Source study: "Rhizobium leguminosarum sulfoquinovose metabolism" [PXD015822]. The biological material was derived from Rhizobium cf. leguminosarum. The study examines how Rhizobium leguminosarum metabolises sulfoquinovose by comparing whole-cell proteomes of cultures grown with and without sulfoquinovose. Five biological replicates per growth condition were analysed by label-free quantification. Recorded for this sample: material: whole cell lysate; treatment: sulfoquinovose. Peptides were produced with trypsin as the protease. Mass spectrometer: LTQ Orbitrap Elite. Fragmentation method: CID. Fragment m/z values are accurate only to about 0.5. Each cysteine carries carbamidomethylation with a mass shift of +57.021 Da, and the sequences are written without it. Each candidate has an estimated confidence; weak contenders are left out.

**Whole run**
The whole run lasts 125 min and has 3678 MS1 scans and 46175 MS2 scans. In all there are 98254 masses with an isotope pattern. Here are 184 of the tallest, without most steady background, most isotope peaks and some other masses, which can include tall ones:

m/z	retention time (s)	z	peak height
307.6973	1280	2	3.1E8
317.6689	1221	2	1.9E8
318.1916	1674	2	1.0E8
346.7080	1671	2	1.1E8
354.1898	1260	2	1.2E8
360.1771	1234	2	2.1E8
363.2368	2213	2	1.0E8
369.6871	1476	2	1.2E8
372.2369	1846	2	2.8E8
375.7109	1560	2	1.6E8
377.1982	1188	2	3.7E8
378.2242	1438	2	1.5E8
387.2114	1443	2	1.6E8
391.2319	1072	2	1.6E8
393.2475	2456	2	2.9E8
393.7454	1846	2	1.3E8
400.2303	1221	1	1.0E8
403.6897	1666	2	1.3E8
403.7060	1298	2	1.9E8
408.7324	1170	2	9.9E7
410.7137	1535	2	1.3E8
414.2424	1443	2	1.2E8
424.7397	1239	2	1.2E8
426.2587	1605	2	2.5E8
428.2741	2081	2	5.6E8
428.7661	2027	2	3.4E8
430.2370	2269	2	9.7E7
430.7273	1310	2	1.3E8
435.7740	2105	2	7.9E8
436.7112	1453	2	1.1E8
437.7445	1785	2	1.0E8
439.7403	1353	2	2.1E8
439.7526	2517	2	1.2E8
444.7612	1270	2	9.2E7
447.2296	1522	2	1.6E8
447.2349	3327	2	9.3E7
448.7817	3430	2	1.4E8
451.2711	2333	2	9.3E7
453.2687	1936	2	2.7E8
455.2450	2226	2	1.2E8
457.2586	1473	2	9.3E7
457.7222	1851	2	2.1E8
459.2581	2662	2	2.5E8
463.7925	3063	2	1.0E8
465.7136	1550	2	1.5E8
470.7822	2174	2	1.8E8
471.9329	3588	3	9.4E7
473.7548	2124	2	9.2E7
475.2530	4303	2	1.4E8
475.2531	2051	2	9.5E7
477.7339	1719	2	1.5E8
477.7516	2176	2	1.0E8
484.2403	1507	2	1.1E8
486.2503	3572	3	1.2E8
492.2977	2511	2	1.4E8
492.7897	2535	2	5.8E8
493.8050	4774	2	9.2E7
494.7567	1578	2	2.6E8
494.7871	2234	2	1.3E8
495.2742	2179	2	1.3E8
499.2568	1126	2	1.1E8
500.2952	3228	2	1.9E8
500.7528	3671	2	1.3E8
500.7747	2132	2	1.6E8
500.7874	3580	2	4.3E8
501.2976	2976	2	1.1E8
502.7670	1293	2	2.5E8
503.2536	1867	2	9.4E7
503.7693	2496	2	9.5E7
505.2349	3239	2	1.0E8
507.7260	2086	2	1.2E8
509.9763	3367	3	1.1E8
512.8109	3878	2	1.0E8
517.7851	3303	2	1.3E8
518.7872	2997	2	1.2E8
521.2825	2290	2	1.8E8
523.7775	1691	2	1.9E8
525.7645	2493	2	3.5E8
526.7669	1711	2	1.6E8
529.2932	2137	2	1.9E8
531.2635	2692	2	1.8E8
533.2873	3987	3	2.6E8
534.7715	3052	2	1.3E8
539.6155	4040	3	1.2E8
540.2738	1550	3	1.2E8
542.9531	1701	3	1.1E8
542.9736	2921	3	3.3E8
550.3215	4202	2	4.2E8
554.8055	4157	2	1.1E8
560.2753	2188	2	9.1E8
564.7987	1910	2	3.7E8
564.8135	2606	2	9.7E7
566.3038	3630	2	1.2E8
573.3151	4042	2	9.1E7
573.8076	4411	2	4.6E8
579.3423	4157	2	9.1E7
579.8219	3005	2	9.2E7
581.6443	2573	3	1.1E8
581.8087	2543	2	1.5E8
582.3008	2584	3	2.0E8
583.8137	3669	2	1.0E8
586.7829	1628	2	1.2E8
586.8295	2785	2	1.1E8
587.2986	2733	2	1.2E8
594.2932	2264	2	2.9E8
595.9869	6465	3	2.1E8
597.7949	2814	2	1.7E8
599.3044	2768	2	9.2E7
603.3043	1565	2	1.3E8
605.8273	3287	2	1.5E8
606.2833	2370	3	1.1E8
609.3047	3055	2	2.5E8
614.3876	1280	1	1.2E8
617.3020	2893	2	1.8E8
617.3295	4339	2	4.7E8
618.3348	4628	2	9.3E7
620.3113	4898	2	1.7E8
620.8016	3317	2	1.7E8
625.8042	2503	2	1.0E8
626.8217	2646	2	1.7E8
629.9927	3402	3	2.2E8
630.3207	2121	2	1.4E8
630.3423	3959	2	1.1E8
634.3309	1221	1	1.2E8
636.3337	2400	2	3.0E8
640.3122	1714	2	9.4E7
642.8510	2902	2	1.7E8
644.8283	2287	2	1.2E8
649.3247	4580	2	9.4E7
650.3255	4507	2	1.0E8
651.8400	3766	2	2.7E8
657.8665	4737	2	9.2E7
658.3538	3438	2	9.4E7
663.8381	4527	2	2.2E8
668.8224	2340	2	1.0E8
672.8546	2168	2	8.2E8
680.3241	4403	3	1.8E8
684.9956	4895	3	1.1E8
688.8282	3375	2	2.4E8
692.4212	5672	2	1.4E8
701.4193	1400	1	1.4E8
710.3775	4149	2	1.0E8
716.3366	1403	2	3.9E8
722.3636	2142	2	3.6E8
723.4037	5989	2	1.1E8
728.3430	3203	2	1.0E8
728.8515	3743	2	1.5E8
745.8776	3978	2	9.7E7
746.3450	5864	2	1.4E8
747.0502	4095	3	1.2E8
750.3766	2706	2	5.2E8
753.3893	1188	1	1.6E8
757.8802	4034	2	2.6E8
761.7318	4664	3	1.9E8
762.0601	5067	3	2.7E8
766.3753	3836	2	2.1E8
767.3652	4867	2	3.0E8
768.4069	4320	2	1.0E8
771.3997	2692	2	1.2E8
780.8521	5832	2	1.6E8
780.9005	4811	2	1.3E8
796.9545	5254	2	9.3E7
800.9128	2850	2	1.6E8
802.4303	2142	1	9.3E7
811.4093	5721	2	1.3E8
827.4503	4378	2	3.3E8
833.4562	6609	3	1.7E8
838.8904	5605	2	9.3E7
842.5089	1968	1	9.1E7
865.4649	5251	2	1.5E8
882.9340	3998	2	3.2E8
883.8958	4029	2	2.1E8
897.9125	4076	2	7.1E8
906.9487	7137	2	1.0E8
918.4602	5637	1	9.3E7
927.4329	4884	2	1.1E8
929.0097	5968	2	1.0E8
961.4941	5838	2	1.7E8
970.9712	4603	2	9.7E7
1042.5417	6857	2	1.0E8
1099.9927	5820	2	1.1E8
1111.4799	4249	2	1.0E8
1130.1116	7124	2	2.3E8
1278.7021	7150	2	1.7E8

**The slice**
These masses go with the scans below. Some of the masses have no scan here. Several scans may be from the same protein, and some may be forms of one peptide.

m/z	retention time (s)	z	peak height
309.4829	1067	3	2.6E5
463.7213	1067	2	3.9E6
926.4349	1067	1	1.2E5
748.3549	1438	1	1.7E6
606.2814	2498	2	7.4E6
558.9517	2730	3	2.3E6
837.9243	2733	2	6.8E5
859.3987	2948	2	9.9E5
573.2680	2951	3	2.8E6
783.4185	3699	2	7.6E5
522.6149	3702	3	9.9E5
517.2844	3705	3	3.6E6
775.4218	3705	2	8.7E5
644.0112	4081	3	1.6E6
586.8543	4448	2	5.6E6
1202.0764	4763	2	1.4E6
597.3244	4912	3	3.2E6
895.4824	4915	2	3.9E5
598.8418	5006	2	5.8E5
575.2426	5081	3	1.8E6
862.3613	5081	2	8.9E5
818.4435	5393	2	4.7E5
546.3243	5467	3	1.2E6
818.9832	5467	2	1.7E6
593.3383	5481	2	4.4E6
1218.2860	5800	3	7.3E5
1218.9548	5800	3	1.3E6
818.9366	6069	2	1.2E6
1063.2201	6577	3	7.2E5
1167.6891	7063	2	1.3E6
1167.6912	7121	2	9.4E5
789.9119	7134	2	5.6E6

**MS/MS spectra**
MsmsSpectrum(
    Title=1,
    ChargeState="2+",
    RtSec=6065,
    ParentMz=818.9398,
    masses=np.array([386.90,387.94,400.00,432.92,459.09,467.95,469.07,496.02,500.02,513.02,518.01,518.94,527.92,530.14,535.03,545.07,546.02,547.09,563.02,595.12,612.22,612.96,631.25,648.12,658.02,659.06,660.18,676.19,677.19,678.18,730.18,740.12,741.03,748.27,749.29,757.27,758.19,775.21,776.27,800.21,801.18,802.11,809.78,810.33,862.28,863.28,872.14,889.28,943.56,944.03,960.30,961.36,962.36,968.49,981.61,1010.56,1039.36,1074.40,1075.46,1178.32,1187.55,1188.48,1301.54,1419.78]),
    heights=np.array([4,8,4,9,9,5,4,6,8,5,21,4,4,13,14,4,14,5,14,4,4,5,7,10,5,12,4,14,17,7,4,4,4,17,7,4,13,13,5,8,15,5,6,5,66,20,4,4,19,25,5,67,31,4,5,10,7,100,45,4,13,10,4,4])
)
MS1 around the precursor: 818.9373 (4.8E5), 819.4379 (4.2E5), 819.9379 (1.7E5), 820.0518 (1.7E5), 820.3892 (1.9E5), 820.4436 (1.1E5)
Best hit: YN[Deamidated]GNILVNAFAAGIAK
Estimated confidence: 95%
Source protein: Phosphoribosylformylglycinamidine synthase subunit PurL (purL, A0A7Y2R641, Rhizobium laguerreae)
Assignments: 387.94 (y4), 432.92 (b4-NH3), 459.09 (y5), 530.14 (y6), 535.03 (a5), 545.07 (b5-H2O), 546.02 (b5-NH3), 547.09 (b5-NH3 isotope), 563.02 (b5), 648.12 (a6), 659.06 (b6-NH3), 676.19 (b6), 677.19 (y7), 678.18 (y7 isotope), 748.27 (y8), 749.29 (y8 isotope), 757.27 (b7-H2O), 758.19 (b7-NH3), 775.21 (b7), 776.27 (b7 isotope), 809.78 (precursor-H2O++), 862.28 (y9), 863.28 (y9 isotope), 889.28 (b8), 960.30 (b9), 961.36 (y10), 962.36 (y10 isotope), 1074.40 (y11), 1075.46 (y11 isotope), 1178.32 (b11), 1187.55 (y12), 1188.48 (y12 isotope), 1301.54 (y13)

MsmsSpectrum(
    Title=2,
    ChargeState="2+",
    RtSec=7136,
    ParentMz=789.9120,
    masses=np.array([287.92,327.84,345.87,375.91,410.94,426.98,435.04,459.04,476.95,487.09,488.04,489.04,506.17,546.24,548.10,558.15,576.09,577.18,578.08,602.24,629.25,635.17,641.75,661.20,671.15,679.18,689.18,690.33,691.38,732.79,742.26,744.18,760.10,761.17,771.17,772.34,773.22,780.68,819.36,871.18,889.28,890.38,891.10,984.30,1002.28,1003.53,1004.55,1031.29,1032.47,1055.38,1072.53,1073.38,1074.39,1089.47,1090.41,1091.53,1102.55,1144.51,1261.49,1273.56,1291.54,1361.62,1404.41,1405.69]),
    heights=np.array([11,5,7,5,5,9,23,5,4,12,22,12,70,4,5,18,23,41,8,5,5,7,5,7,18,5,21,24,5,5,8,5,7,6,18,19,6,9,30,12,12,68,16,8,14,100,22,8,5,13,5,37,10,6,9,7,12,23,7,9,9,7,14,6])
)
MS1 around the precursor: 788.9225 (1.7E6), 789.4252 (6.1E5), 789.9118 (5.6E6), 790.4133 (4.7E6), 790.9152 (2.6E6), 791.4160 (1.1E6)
Best hit: MDETVIAEIAAFLR
Estimated confidence: 99%
Source protein: Uncharacterized protein (HLI17_27260, A0A7Y2W8P0, Rhizobium laguerreae)
Assignments: 375.91 (b3), 435.04 (y3), 459.04 (b4-H2O), 476.95 (b4), 506.17 (y4), 548.10 (a5), 558.15 (b5-H2O), 576.09 (b5), 577.18 (y5), 578.08 (y5 isotope), 602.24 (y11++), 661.20 (a6), 671.15 (b6-H2O), 689.18 (b6), 690.33 (y6), 691.38 (y6 isotope), 742.26 (b7-H2O), 760.10 (b7), 780.68 (precursor-H2O++), 819.36 (y7), 871.18 (b8-H2O), 889.28 (b8), 890.38 (y8), 984.30 (b9-H2O), 1002.28 (b9), 1003.53 (y9), 1004.55 (y9 isotope), 1055.38 (b10-H2O), 1073.38 (b10), 1074.39 (b10 isotope), 1102.55 (y10), 1144.51 (b11), 1273.56 (b12-H2O), 1291.54 (b12)

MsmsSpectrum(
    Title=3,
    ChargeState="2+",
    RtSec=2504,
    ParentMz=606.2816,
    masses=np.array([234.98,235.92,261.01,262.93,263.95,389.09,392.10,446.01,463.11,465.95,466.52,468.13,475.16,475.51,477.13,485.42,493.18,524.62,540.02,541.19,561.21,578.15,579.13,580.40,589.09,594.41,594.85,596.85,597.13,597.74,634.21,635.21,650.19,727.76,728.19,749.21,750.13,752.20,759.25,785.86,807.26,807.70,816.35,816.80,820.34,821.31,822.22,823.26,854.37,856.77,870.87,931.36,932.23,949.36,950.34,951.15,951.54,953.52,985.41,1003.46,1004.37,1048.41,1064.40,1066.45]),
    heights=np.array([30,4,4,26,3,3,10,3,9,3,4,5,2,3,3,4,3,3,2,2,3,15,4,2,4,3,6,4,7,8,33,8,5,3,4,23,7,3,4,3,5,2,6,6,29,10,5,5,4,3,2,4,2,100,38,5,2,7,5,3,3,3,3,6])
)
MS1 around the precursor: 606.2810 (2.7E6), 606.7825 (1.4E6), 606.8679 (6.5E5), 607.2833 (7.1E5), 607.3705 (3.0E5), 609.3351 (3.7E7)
Best hit: YVEADPFEGGK
Estimated confidence: 99%
Source protein: Phosphoribosylformylglycinamidine synthase subunit PurL (purL, A0A7Y2R641, Rhizobium laguerreae)
Assignments: 234.98 (a2), 261.01 (y3), 262.93 (b2), 392.10 (b3), 463.11 (b4), 475.16 (y9++), 578.15 (b5), 579.13 (b5 isotope), 634.21 (y6), 635.21 (y6 isotope), 749.21 (y7), 750.13 (y7 isotope), 820.34 (y8), 821.31 (y8 isotope), 931.36 (y9-H2O), 949.36 (y9), 950.34 (y9 isotope), 1048.41 (y10)

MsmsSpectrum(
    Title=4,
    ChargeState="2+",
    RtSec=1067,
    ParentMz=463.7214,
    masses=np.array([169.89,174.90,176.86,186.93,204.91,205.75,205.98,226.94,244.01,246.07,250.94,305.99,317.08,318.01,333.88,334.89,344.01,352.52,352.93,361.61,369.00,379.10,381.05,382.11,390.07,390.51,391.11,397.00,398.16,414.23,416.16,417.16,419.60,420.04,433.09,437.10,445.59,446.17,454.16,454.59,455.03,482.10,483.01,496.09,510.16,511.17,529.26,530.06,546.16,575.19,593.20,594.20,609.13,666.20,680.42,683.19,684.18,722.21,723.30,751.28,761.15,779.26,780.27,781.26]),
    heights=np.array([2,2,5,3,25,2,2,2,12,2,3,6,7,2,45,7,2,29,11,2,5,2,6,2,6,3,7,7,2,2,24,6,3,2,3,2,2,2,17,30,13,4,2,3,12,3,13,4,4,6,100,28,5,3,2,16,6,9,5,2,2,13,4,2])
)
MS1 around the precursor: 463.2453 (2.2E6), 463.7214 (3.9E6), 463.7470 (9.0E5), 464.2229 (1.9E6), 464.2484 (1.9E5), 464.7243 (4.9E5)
Best hit: FGEPDHPK
Estimated confidence: 99%
Source protein: Phosphoribosylformylglycinamidine synthase subunit PurL (purL, A0A7Y2R641, Rhizobium laguerreae)
Assignments: 186.93 (b2-H2O), 204.91 (b2), 244.01 (y2), 305.99 (a3), 333.88 (b3), 352.52 (y6-H2O++), 390.07 (y7++), 454.59 (precursor-H2O++), 496.09 (y4), 546.16 (b5), 575.19 (y5-H2O), 593.20 (y5), 594.20 (y5 isotope), 683.19 (b6), 684.18 (b6 isotope), 722.21 (y6), 723.30 (y6 isotope), 761.15 (y7-H2O), 779.26 (y7), 780.27 (b7), 781.26 (b7 isotope)

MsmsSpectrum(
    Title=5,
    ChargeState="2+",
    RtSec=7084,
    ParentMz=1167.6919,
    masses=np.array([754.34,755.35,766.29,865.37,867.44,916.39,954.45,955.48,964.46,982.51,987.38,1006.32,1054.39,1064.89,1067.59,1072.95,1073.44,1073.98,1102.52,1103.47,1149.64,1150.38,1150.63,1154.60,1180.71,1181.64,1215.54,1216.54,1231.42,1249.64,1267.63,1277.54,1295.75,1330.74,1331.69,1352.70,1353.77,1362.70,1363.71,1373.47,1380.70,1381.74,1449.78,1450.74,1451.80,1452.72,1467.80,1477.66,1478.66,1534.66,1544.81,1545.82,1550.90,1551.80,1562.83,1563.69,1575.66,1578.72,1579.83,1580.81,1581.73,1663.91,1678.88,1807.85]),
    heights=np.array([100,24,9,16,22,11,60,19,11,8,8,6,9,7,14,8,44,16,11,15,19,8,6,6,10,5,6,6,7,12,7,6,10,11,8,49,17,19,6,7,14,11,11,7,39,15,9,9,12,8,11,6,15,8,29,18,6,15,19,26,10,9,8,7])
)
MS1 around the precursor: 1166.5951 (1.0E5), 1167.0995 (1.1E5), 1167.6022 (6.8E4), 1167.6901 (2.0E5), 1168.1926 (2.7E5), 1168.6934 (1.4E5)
Best hit: LGTVGGTALIVGDLISLPIQQLR
Estimated confidence: 90%
Source protein: a variant or close relative of Phosphoribosylformylglycinamidine synthase subunit PurL (purL, A0A7Y2R641, Rhizobium laguerreae)
Assignments: 754.34 (y6), 755.35 (y6 isotope), 865.37 (b10-H2O), 867.44 (y7), 954.45 (y8), 955.48 (y8 isotope), 964.46 (b11-H2O), 982.51 (b11), 1067.59 (y9), 1154.60 (b13), 1180.71 (y10), 1181.64 (y10 isotope), 1249.64 (b14-H2O), 1267.63 (b14), 1277.54 (y11-H2O), 1295.75 (y11), 1352.70 (y12), 1353.77 (y12 isotope), 1362.70 (b15-H2O), 1380.70 (b15), 1381.74 (b15 isotope), 1449.78 (b16-H2O), 1451.80 (y13), 1452.72 (y13 isotope), 1467.80 (b16), 1562.83 (b17-H2O), 1563.69 (b17-H2O isotope), 1580.81 (b17), 1581.73 (b17 isotope)

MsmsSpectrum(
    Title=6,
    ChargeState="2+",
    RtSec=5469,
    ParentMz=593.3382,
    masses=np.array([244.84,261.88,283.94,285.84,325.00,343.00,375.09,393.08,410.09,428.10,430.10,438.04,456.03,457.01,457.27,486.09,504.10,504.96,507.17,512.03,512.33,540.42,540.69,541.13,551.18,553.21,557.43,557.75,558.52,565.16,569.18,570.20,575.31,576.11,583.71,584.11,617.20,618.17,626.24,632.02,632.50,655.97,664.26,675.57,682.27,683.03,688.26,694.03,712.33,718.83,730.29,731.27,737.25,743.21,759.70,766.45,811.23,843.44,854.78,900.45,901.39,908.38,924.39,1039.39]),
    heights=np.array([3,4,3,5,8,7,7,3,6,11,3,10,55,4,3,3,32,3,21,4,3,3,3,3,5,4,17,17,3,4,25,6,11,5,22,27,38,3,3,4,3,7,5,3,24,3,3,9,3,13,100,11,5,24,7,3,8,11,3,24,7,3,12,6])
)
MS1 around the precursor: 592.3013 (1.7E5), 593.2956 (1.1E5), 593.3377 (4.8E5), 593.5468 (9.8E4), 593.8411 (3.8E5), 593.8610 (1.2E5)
Best hit: GDLGILLELDK
Estimated confidence: 99%
Source protein: Phosphoribosylformylglycinamidine synthase subunit PurL (purL, A0A7Y2R641, Rhizobium laguerreae)
Assignments: 261.88 (y2), 325.00 (b4-H2O), 343.00 (b4), 375.09 (y3), 428.10 (a5), 438.04 (b5-H2O), 456.03 (b5), 457.01 (b5 isotope), 486.09 (y4-H2O), 504.10 (y4), 504.96 (y4 isotope), 507.17 (y9++), 551.18 (b6-H2O), 569.18 (b6), 570.20 (b6 isotope), 584.11 (precursor-H2O++), 617.20 (y5), 618.17 (y5 isotope), 664.26 (b7-H2O), 682.27 (b7), 712.33 (y6-H2O), 730.29 (y6), 731.27 (y6 isotope), 811.23 (b8), 843.44 (y7), 900.45 (y8), 901.39 (y8 isotope), 924.39 (b9), 1039.39 (b10)

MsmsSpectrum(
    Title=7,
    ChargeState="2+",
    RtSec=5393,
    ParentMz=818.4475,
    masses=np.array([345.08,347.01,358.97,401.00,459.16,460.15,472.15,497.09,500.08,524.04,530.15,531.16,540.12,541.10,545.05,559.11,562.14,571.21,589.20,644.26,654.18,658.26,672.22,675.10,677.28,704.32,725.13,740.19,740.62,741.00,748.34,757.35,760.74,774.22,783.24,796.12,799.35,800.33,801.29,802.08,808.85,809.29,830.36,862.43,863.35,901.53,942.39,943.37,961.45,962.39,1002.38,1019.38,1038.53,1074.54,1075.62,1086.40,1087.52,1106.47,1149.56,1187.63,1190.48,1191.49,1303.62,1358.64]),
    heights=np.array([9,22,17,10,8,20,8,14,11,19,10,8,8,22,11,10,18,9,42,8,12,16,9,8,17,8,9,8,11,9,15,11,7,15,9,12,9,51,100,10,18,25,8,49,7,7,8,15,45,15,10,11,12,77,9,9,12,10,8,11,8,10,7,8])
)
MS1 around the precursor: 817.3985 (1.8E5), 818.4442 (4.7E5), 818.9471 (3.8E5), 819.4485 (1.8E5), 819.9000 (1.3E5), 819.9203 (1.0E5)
Against scan 1, the neutral mass is about 0.98 Da lighter. Recurring here: that scan's y5, y6, y7, y8, y9, y10, y11 and y12.
Best hit: YNGNILVNAFAAGIAK
Estimated confidence: 99%
Source protein: Phosphoribosylformylglycinamidine synthase subunit PurL (purL, A0A7Y2R641, Rhizobium laguerreae)
Assignments: 459.16 (y5), 530.15 (y6), 562.14 (b5), 658.26 (b6-NH3), 677.28 (y7), 748.34 (y8), 757.35 (b7-NH3), 774.22 (b7), 809.29 (precursor-H2O++), 862.43 (y9), 863.35 (y9 isotope), 942.39 (b9-NH3), 961.45 (y10), 962.39 (y10 isotope), 1074.54 (y11), 1075.62 (y11 isotope), 1106.47 (b10), 1149.56 (a11), 1187.63 (y12), 1358.64 (y14)

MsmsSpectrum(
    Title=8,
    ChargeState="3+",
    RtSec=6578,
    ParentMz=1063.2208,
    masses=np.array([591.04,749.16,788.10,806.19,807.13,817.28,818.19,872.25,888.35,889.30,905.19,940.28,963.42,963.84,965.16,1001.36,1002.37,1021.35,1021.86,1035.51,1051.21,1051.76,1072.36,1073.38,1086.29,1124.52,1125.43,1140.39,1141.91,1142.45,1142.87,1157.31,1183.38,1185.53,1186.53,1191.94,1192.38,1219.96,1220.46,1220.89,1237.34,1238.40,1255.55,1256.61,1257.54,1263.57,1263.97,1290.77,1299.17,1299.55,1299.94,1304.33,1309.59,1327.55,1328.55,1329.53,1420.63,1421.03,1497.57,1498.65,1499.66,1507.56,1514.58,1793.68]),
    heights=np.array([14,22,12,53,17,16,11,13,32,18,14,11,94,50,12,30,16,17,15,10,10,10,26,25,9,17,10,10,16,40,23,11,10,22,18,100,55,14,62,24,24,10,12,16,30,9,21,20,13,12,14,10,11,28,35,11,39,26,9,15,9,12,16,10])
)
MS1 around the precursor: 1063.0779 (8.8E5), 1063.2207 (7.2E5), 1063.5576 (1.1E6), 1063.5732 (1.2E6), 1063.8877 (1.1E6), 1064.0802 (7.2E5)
Best hit: HAPLPANLVAAPEDYGQALLQLVGSANQSSR
Estimated confidence: 70%
Source protein: a variant or close relative of Phosphoribosylformylglycinamidine synthase subunit PurL (purL, A0A7Y2R641, Rhizobium laguerreae), if the peptide is right
Assignments: 591.04 (y5), 749.16 (y7), 806.19 (y8), 807.13 (y8 isotope), 965.16 (b19++), 1021.86 (b20++), 1142.45 (b22++), 1191.94 (b23++), 1220.46 (b24++), 1263.97 (b25++), 1299.17 (b26++), 1420.63 (b28++), 1507.56 (b30++)

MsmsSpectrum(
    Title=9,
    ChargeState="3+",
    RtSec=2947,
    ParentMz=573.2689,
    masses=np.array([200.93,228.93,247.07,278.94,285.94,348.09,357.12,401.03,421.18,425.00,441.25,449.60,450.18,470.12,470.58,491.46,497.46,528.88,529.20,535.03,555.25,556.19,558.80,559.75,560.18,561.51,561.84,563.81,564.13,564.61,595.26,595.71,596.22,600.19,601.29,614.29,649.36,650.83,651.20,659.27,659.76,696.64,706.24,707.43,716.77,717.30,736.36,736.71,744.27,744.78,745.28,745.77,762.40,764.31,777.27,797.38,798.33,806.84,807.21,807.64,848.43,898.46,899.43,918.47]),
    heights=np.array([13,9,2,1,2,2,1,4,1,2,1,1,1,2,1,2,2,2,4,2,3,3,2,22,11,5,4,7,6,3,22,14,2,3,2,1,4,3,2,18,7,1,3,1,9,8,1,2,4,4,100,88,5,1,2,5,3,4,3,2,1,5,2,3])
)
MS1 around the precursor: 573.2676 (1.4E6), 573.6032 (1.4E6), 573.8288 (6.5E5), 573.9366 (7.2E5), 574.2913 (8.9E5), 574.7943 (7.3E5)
Best hit: DLGDQAPEYDRPWR
Estimated confidence: 90%
Source protein: Phosphoribosylformylglycinamidine synthase subunit PurL (purL, A0A7Y2R641, Rhizobium laguerreae)
Assignments: 200.93 (a2 or b4++), 228.93 (b2), 285.94 (b3), 401.03 (b4), 529.20 (b5), 559.75 (y8++), 595.26 (y9++), 600.19 (b6), 659.27 (y10++), 716.77 (y11++), 745.28 (y12++)

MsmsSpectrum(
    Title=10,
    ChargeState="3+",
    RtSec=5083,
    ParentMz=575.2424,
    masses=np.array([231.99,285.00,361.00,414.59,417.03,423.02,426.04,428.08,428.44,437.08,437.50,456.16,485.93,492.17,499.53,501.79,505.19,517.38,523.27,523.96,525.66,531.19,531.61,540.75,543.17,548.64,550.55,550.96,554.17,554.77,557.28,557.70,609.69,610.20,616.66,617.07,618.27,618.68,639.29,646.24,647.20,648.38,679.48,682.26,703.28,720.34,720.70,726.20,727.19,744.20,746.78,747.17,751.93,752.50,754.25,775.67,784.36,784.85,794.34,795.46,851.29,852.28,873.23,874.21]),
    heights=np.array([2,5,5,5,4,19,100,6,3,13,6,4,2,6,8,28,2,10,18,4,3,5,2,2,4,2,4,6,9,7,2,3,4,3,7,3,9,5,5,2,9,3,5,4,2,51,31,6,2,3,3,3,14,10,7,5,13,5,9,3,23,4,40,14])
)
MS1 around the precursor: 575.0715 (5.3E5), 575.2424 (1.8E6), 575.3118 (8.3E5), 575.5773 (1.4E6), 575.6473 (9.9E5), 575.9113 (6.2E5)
Best hit: DAHESWFPDFMEGR
Estimated confidence: 99%
Source protein: a variant or close relative of Phosphoribosylformylglycinamidine synthase subunit PurL (purL, A0A7Y2R641, Rhizobium laguerreae)
Assignments: 231.99 (y2), 426.04 (y7++), 437.08 (b7++), 492.17 (y4), 543.17 (b9++), 616.66 (b10++), 639.29 (y5), 682.26 (b11++), 726.20 (b6), 727.19 (b6 isotope), 746.78 (b12++), 754.25 (y6), 851.29 (y7), 852.28 (y7 isotope), 873.23 (b7), 874.21 (b7 isotope)

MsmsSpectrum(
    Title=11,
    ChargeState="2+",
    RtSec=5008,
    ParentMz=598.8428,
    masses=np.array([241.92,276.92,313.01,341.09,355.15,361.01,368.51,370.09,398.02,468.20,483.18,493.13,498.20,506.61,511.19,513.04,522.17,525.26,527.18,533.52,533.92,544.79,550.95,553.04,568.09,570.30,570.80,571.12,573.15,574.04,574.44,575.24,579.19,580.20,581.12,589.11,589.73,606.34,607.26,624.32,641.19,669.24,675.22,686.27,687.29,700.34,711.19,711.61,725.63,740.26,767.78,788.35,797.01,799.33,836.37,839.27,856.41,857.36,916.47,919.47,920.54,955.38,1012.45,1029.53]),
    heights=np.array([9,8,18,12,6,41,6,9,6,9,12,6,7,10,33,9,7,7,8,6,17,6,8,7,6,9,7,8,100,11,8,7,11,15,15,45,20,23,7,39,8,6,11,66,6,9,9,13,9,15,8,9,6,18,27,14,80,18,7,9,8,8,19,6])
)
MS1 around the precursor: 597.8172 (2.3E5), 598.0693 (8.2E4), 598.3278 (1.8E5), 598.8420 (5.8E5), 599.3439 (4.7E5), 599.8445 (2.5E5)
Best hit: IAGVGLLPDWR
Estimated confidence: 99%
Source protein: Phosphoribosylformylglycinamidine synthase subunit PurL (purL, A0A7Y2R641, Rhizobium laguerreae)
Assignments: 241.92 (b3), 341.09 (b4), 361.01 (y2), 370.09 (a5), 398.02 (b5), 483.18 (a6), 493.13 (b6-H2O), 506.61 (y9++), 511.19 (b6), 573.15 (y4), 574.04 (y4 isotope), 589.73 (precursor-H2O++), 606.34 (b7-H2O), 607.26 (b7-H2O isotope), 624.32 (b7), 669.24 (y5-NH3), 686.27 (y5), 687.29 (y5 isotope), 799.33 (y6), 836.37 (b9), 856.41 (y7), 857.36 (y7 isotope), 955.38 (y8), 1012.45 (y9)

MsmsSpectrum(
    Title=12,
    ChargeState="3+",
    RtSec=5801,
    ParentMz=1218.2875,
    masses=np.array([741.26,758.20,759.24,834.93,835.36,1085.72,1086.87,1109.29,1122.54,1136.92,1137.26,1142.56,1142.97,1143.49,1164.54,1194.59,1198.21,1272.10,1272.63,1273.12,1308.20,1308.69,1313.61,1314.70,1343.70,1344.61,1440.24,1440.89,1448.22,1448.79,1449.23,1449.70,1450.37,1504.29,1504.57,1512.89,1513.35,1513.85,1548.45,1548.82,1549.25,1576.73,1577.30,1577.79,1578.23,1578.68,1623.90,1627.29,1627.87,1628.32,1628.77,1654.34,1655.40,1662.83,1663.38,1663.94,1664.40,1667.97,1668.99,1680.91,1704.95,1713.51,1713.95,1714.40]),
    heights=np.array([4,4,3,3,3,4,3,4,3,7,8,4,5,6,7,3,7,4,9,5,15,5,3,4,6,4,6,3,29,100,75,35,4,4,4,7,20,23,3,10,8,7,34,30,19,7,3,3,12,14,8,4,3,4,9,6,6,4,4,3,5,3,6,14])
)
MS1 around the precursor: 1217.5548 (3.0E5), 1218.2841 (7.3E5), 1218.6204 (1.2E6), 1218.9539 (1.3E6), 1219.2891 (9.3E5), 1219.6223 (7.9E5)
Best hit: NITATGAEPLAATDNLNFGNPEKPEIMGQLVEAVK
Estimated confidence: 90%
Source protein: Phosphoribosylformylglycinamidine synthase subunit PurL (purL, A0A7Y2R641, Rhizobium laguerreae)
Assignments: 1194.59 (b13-NH3), 1272.63 (y23++), 1308.69 (b14-H2O), 1313.61 (y12), 1440.89 (b15), 1448.22 (y27++), 1512.89 (y28++), 1548.45 (y29++), 1627.29 (y31++), 1662.83 (y32++), 1668.99 (b32++), 1713.51 (y33++)

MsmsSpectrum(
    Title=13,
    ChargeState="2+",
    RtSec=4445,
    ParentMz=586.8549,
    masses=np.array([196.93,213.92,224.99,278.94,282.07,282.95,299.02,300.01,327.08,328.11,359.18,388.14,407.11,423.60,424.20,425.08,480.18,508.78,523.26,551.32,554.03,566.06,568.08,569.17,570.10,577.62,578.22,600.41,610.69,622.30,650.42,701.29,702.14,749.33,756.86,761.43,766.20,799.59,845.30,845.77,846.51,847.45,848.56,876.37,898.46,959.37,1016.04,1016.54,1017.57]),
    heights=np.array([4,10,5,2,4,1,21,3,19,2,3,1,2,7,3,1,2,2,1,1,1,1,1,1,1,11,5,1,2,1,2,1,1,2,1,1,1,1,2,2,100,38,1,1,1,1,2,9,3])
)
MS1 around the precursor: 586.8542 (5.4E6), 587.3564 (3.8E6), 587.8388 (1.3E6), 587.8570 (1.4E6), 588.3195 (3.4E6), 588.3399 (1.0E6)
Best hit: GVGLPVVYLGAK
Estimated confidence: 99%
Source protein: Phosphoribosylformylglycinamidine synthase subunit PurL (purL, A0A7Y2R641, Rhizobium laguerreae)
Assignments: 213.92 (b3), 299.02 (a4), 327.08 (b4), 423.60 (y8++), 424.20 (b5), 425.08 (b5 isotope), 480.18 (y9++), 577.62 (precursor-H2O++), 749.33 (y7), 846.51 (y8), 847.45 (y8 isotope), 1016.54 (y10), 1017.57 (y10 isotope)

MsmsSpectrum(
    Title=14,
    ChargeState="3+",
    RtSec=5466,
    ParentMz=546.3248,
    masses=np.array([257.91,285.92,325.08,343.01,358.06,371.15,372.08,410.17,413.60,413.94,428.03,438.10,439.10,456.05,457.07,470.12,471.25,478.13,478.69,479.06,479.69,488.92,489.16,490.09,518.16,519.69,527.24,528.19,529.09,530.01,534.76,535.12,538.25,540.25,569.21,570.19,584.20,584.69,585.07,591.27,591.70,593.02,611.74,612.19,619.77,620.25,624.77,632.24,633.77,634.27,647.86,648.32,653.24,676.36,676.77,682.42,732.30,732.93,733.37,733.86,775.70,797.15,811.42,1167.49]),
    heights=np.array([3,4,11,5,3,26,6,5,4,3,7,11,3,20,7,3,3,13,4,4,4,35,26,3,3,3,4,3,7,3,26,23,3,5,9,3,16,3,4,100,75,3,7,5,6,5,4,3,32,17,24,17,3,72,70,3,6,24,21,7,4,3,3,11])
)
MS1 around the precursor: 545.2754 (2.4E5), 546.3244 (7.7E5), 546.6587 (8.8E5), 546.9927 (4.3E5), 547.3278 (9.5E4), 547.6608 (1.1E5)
Compared with scan 6, this peptide measures about 451.29 Da heavier. The peaks in common include that scan's b4, b5, b6 and b8. Shifted by that mass, divided by the ion's charge: that scan's y9++ to 732.93 (y13++ here).
Best hit: GDLGILLELDKVPVR
Estimated confidence: 99%
Source protein: Phosphoribosylformylglycinamidine synthase subunit PurL (purL, A0A7Y2R641, Rhizobium laguerreae)
Assignments: 285.92 (b3), 325.08 (b4-H2O), 343.01 (b4), 371.15 (y3), 372.08 (y3 isotope), 413.60 (y7++), 438.10 (b5-H2O), 439.10 (b5-H2O isotope), 456.05 (b5), 457.07 (b5 isotope), 470.12 (y4), 478.13 (y8++), 488.92 (y13+++), 534.76 (y9++), 569.21 (b6), 570.19 (b6 isotope), 584.20 (b11++), 591.27 (y10++), 633.77 (b12++), 647.86 (y11++), 676.36 (y12++), 732.93 (y13++), 811.42 (b8), 1167.49 (b11)

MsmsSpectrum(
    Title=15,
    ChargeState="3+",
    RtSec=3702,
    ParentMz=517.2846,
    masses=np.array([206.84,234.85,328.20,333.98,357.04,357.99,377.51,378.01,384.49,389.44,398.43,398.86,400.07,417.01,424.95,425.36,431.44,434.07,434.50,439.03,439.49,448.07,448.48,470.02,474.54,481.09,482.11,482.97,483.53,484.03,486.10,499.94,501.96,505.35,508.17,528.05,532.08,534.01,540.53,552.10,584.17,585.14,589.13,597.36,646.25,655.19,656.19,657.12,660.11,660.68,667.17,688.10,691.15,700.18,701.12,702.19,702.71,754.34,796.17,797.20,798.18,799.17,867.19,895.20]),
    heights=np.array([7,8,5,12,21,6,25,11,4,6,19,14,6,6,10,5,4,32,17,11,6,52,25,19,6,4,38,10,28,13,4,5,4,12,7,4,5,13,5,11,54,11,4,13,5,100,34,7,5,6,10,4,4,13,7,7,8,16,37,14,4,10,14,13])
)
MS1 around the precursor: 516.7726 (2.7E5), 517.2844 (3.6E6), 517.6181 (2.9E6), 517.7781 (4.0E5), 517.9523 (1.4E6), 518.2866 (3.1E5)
Best hit: VMHLGEEVANLPIK
Estimated confidence: 99%
Source protein: Phosphoribosylformylglycinamidine synthase subunit PurL (purL, A0A7Y2R641, Rhizobium laguerreae)
Assignments: 333.98 (b6++), 357.04 (y3), 357.99 (y3 isotope), 377.51 (y7++), 398.43 (b7++), 439.03 (b8-H2O++), 448.07 (b8++), 470.02 (y4), 481.09 (b4), 483.53 (b9++), 540.53 (b10++), 584.17 (y5), 585.14 (y5 isotope), 597.36 (b11++), 655.19 (y6), 656.19 (y6 isotope), 660.11 (y12++), 667.17 (b6), 754.34 (y7), 796.17 (b7), 797.20 (b7 isotope), 895.20 (b8)

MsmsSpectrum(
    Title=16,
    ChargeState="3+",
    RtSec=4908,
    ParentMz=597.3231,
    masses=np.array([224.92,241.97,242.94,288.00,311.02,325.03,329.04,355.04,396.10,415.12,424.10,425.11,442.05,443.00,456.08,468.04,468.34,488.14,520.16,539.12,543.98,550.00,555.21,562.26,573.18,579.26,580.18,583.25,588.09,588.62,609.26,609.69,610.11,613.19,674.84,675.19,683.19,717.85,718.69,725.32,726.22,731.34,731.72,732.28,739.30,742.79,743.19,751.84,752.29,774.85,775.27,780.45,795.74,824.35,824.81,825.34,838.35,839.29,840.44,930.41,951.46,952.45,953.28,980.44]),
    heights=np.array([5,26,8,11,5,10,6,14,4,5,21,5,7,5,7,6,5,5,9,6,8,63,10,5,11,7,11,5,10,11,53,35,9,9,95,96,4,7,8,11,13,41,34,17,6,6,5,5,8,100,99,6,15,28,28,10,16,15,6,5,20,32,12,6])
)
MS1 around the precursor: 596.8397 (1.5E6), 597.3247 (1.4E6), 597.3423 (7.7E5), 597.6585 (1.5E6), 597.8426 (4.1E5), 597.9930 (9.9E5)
Best hit: AAVSIMPALHADPLDLR
Estimated confidence: 85%
Source protein: Uncharacterized protein (HLI17_27260, A0A7Y2W8P0, Rhizobium laguerreae)
Assignments: 241.97 (b3), 288.00 (y2), 311.02 (b4-H2O), 329.04 (b4), 424.10 (b5-H2O), 425.11 (b5-H2O isotope), 442.05 (b5), 550.00 (y15+++), 555.21 (b6-H2O), 573.18 (b6), 580.18 (b12-H2O++), 609.26 (y11++), 613.19 (y5), 675.19 (y12++), 731.34 (y13++), 751.84 (b15++), 774.85 (y14++), 824.35 (y15++)

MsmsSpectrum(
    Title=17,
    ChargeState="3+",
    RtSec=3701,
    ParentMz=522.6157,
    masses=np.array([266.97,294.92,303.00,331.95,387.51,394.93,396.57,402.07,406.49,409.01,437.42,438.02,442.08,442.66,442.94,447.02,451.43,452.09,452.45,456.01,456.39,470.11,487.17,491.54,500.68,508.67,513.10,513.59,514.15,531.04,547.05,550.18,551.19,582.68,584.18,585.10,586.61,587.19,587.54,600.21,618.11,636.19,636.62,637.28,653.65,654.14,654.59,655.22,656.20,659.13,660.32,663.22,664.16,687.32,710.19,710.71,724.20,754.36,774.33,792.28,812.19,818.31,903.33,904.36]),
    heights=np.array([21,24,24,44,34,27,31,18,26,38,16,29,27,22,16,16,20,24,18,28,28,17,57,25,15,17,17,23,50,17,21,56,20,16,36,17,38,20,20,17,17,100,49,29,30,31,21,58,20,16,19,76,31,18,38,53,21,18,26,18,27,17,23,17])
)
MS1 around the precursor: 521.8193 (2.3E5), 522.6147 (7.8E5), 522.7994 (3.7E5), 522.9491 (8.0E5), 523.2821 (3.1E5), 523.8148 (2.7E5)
Compared with scan 15, the neutral mass is about 15.99 Da heavier. Recurring here: that scan's y4, y5, y6, y7 and y12++. Moved by the same mass, divided by the ion's charge: that scan's b7 to 812.19, b7++ to 406.49, b8++ to 456.01, b9++ to 491.54.
Best hit: VM[Oxidation]HLGEEVANLPIK
Estimated confidence: 98%
Source protein: Phosphoribosylformylglycinamidine synthase subunit PurL (purL, A0A7Y2R641, Rhizobium laguerreae)
Assignments: 406.49 (b7++), 442.08 (y8++), 456.01 (b8++), 470.11 (y4), 491.54 (b9++), 584.18 (y5), 585.10 (y5 isotope), 654.14 (b12++), 655.22 (y6), 656.20 (y6 isotope), 660.32 (y12++), 710.71 (b13++), 754.36 (y7), 812.19 (b7)

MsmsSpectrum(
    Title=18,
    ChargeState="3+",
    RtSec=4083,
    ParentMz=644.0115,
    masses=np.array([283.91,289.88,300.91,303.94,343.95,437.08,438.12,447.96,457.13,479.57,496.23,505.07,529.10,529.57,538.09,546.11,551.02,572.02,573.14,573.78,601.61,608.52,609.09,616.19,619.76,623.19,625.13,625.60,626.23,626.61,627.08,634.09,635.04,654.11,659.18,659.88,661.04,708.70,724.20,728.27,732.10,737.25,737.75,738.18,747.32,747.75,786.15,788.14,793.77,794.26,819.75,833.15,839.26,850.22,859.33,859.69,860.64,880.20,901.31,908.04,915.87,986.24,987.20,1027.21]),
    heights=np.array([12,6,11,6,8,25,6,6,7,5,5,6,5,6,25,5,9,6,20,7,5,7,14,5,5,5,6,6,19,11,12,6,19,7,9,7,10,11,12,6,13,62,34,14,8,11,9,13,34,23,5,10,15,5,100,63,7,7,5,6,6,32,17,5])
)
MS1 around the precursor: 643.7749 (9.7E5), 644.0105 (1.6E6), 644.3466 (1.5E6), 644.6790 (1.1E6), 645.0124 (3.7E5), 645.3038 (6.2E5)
Best hit: VIMIGVDGSHLGQSVYVR
Estimated confidence: 99%
Source protein: Phosphoribosylformylglycinamidine synthase subunit PurL (purL, A0A7Y2R641, Rhizobium laguerreae)
Assignments: 437.08 (y3 or b9++), 659.18 (y12++), 708.70 (y13++), 737.25 (y14++), 747.75 (b15++), 793.77 (y15++), 859.33 (y16++)

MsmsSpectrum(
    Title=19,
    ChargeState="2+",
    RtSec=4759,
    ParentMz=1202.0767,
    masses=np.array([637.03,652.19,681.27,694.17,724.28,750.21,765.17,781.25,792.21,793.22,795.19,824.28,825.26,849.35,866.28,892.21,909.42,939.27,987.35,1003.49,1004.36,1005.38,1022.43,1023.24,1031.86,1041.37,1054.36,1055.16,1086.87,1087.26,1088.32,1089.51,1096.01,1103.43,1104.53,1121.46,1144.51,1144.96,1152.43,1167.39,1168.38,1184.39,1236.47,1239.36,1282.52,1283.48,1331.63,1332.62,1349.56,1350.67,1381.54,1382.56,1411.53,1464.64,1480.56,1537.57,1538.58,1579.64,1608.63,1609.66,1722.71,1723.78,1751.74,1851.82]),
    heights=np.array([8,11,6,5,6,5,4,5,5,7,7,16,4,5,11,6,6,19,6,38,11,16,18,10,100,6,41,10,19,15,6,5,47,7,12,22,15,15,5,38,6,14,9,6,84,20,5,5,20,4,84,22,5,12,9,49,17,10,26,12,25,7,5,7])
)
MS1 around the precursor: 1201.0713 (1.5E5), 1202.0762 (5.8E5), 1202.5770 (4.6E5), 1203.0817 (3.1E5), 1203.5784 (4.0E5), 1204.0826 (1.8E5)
Best hit: VIQGPGENAGVVDIDDGDCVVFK
Estimated confidence: 99%
Source protein: Phosphoribosylformylglycinamidine synthase subunit PurL (purL, A0A7Y2R641, Rhizobium laguerreae)
Assignments: 652.19 (y5), 681.27 (b7), 750.21 (y6-NH3), 795.19 (b8), 824.28 (y7), 825.26 (y7 isotope), 849.35 (b9-NH3), 866.28 (b9), 939.27 (y8), 1003.49 (y19++), 1005.38 (b11-NH3), 1022.43 (b11), 1023.24 (b11 isotope), 1031.86 (y20++), 1054.36 (y9), 1055.16 (y9 isotope), 1086.87 (y21-H2O++), 1096.01 (y21++), 1103.43 (b12-H2O), 1104.53 (b12-NH3), 1121.46 (b12), 1152.43 (y22++), 1167.39 (y10), 1168.38 (y10 isotope), 1236.47 (b13), 1282.52 (y11), 1283.48 (y11 isotope), 1331.63 (b14-H2O), 1349.56 (b14), 1350.67 (b14 isotope), 1381.54 (y12), 1382.56 (y12 isotope), 1464.64 (b15), 1480.56 (y13), 1537.57 (y14), 1538.58 (y14 isotope), 1579.64 (b16), 1608.63 (y15), 1609.66 (y15 isotope), 1722.71 (y16), 1751.74 (b18), 1851.82 (y17)

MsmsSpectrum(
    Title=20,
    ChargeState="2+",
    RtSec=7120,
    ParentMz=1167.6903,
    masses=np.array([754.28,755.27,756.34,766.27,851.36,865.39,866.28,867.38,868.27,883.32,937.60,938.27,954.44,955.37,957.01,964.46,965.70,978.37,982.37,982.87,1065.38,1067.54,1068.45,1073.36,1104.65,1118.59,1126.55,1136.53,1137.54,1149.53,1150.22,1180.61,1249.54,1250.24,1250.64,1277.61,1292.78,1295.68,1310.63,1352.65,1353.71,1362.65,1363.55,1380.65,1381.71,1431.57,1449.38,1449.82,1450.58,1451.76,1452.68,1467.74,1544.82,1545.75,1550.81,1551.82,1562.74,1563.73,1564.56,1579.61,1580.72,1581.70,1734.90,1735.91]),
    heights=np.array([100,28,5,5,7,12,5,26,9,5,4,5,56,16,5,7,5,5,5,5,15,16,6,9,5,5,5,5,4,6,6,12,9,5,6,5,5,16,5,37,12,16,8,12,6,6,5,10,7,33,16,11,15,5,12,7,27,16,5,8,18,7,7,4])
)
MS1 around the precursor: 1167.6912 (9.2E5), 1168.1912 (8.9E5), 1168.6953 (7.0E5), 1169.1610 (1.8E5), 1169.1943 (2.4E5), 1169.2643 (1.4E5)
Same precursor as scan 5. Recurring here: scan 5's y6, y7, y8, y9, y10, y11, y12 and y13.
Best hit: LGTVGGTALIVGDLISLPIQQLR
Estimated confidence: 90%
Source protein: a variant or close relative of Phosphoribosylformylglycinamidine synthase subunit PurL (purL, A0A7Y2R641, Rhizobium laguerreae)
Assignments: 754.28 (y6), 755.27 (y6 isotope), 865.39 (b10-H2O), 866.28 (b10-H2O isotope), 867.38 (y7), 868.27 (y7 isotope), 883.32 (b10), 954.44 (y8), 955.37 (y8 isotope), 964.46 (b11-H2O), 1067.54 (y9), 1068.45 (y9 isotope), 1126.55 (a13), 1136.53 (b13-H2O), 1137.54 (b13-H2O isotope), 1180.61 (y10), 1249.54 (b14-H2O), 1277.61 (y11-H2O), 1295.68 (y11), 1352.65 (y12), 1353.71 (y12 isotope), 1362.65 (b15-H2O), 1363.55 (b15-H2O isotope), 1380.65 (b15), 1381.71 (b15 isotope), 1451.76 (y13), 1452.68 (y13 isotope), 1467.74 (b16), 1562.74 (b17-H2O), 1563.73 (b17-H2O isotope), 1580.72 (b17), 1581.70 (b17 isotope)

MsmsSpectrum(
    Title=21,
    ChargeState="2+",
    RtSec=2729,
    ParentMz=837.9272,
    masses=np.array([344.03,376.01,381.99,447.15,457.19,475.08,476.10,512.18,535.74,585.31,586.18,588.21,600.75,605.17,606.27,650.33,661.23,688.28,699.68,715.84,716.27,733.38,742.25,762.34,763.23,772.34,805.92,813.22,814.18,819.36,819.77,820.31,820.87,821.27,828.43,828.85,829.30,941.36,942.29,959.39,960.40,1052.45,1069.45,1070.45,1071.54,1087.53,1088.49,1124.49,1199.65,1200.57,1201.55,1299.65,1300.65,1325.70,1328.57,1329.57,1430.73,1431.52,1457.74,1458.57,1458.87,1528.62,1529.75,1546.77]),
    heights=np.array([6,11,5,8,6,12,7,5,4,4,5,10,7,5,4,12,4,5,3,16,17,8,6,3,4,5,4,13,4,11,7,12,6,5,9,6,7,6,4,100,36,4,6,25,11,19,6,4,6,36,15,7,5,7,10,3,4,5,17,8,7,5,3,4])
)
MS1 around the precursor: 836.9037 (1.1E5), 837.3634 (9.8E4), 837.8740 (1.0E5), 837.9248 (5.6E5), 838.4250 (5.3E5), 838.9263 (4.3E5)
Best hit: MLMVLQPEKEEEAK
Estimated confidence: 99%
Source protein: Phosphoribosylformylglycinamidine synthase subunit PurL (purL, A0A7Y2R641, Rhizobium laguerreae)
Assignments: 376.01 (b3), 447.15 (a4), 457.19 (b4-H2O), 475.08 (b4), 588.21 (b5), 605.17 (y5), 650.33 (y11++), 688.28 (a6), 715.84 (y12++), 716.27 (b6), 733.38 (y6), 772.34 (y13++), 813.22 (b7), 814.18 (b7 isotope), 828.85 (precursor-H2O++), 941.36 (y8-H2O), 959.39 (y8), 960.40 (y8 isotope), 1052.45 (b9-H2O), 1069.45 (y9-H2O), 1070.45 (b9), 1071.54 (b9 isotope), 1087.53 (y9), 1088.49 (y9 isotope), 1199.65 (b10), 1200.57 (y10), 1201.55 (y10 isotope), 1299.65 (y11), 1328.57 (b11), 1329.57 (b11 isotope), 1430.73 (y12), 1457.74 (b12), 1458.57 (b12 isotope), 1528.62 (b13), 1529.75 (b13 isotope)

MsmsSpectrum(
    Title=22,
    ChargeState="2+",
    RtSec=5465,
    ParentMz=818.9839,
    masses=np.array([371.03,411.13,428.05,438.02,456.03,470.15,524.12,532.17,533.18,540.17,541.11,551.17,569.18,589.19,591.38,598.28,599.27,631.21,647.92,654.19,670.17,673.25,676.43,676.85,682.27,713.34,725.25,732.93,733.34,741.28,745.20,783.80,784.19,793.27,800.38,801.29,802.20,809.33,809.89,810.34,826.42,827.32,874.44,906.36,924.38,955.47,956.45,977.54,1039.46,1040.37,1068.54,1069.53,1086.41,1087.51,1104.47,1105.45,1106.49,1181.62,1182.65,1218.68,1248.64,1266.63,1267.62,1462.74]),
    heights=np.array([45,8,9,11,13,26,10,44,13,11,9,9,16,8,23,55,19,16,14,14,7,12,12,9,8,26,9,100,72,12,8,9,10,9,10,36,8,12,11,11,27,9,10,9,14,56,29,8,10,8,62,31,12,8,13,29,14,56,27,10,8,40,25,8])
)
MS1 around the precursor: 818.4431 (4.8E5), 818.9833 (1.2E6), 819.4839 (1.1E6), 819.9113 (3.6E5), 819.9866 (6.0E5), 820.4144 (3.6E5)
Same neutral mass as scan 14, at another charge and at about the same time. Shared peaks include scan 14's b5, b6, y3, y4, y10++, y11++, y12++ and y13++.
Best hit: GDLGILLELDKVPVR
Estimated confidence: 99%
Source protein: Phosphoribosylformylglycinamidine synthase subunit PurL (purL, A0A7Y2R641, Rhizobium laguerreae)
Assignments: 371.03 (y3), 456.03 (b5), 470.15 (y4), 551.17 (b6-H2O), 569.18 (b6), 591.38 (y10++), 598.28 (y5), 599.27 (y5 isotope), 647.92 (y11++), 676.43 (y12++), 682.27 (b7), 713.34 (y6), 732.93 (y13++), 793.27 (b8-H2O), 809.89 (precursor-H2O++), 826.42 (y7), 827.32 (y7 isotope), 906.36 (b9-H2O), 924.38 (b9), 955.47 (y8), 956.45 (y8 isotope), 1039.46 (b10), 1040.37 (b10 isotope), 1068.54 (y9), 1069.53 (y9 isotope), 1181.62 (y10), 1182.65 (y10 isotope), 1248.64 (b12-H2O), 1266.63 (b12), 1267.62 (b12 isotope), 1462.74 (b14)

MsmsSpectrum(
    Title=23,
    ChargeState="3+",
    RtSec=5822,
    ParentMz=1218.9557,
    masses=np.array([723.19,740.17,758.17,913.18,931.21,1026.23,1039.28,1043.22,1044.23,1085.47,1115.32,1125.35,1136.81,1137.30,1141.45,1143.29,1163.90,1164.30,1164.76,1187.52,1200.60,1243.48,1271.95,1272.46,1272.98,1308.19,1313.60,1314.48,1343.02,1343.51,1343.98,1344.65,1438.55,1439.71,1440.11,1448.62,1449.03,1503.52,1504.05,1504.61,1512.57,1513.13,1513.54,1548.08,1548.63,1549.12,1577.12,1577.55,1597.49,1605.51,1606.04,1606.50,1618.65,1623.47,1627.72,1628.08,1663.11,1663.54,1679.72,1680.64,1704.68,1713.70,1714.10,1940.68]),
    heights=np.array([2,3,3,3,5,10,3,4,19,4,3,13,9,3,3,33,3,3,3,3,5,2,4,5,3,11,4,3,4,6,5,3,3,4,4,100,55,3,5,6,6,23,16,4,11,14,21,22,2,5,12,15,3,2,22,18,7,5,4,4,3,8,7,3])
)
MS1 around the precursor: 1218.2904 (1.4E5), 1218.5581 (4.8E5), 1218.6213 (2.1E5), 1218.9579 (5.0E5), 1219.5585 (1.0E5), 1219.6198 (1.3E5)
Best hit: NITATGAEPLAATDN[Deamidated]LNFGNPEKPEIMGQLVEAVK isolated at M+1
Estimated confidence: 30%
Competing matches: NITATGAEPLAATDNLN[Deamidated]FGNPEKPEIMGQLVEAVK isolated at M+1, probability 30%; NITATGAEPLAATDNLNFGN[Deamidated]PEKPEIMGQLVEAVK isolated at M+1, probability 20%; NITATGAEPLAATDNLNFGNPEKPEIMGQ[Deamidated]LVEAVK isolated at M+1, probability 5%
Source protein: Phosphoribosylformylglycinamidine synthase subunit PurL (purL, A0A7Y2R641, Rhizobium laguerreae)
Assignments for the leading candidate: 758.17 (b8), 1143.29 (y33+++), 1308.19 (y24++), 1313.60 (y12), 1314.48 (y12 isotope), 1448.62 (y27++), 1513.13 (y28++), 1549.12 (y29++), 1577.55 (y30++), 1627.72 (y31++), 1663.54 (y32++), 1714.10 (y33++)

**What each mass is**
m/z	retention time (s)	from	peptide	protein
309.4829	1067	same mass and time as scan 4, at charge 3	FGEPDHPK	purL
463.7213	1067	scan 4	FGEPDHPK	purL
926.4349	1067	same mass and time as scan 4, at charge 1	FGEPDHPK	purL
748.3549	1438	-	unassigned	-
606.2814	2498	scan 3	YVEADPFEGGK	purL
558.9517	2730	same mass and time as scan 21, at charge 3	MLMVLQPEKEEEAK	purL
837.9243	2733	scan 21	MLMVLQPEKEEEAK	purL
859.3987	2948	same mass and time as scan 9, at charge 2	DLGDQAPEYDRPWR	purL
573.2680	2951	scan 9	DLGDQAPEYDRPWR	purL
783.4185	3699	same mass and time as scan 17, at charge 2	VM[Oxidation]HLGEEVANLPIK	purL
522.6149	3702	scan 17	VM[Oxidation]HLGEEVANLPIK	purL
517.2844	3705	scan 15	VMHLGEEVANLPIK	purL
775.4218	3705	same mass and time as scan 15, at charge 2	VMHLGEEVANLPIK	purL
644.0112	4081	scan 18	VIMIGVDGSHLGQSVYVR	purL
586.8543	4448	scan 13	GVGLPVVYLGAK	purL
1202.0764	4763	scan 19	VIQGPGENAGVVDIDDGDCVVFK	purL
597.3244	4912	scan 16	AAVSIMPALHADPLDLR	Uncharacterized protein (A0A7Y2W8P0)
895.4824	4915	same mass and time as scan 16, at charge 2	AAVSIMPALHADPLDLR	Uncharacterized protein (A0A7Y2W8P0)
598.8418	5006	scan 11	IAGVGLLPDWR	purL
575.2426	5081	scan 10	DAHESWFPDFMEGR	a variant or close relative of purL
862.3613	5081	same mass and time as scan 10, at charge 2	DAHESWFPDFMEGR	a variant or close relative of purL
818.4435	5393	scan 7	YNGNILVNAFAAGIAK	purL
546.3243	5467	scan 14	GDLGILLELDKVPVR	purL
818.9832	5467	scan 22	GDLGILLELDKVPVR	purL
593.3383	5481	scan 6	GDLGILLELDK	purL
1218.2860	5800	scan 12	NITATGAEPLAATDNLNFGNPEKPEIMGQLVEAVK	purL
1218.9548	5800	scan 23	NITATGAEPLAATDN[Deamidated]LNFGNPEKPEIMGQLVEAVK isolated at M+1 (uncertain)	purL
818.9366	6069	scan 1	YN[Deamidated]GNILVNAFAAGIAK	purL
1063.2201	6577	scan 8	HAPLPANLVAAPEDYGQALLQLVGSANQSSR (uncertain)	a variant or close relative of purL, if the peptide is right
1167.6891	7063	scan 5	LGTVGGTALIVGDLISLPIQQLR	a variant or close relative of purL
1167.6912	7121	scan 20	LGTVGGTALIVGDLISLPIQQLR	a variant or close relative of purL
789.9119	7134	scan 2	MDETVIAEIAAFLR	Uncharacterized protein (A0A7Y2W8P0)

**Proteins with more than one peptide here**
- Scans 1, 3, 4, 5, 6, 7, 9, 10, 11, 12, 13, 14, 15, 17, 18, 19, 20, 21, 22 and 23: 15 peptides of Phosphoribosylformylglycinamidine synthase subunit PurL (purL, A0A7Y2R641, Rhizobium laguerreae) or of its close relatives. Scan 8 may belong here too.
- Scans 2 and 16: 2 peptides of Uncharacterized protein (HLI17_27260, A0A7Y2W8P0, Rhizobium laguerreae). These scans cover residues 40-56 and 67-80 of its 129 residues.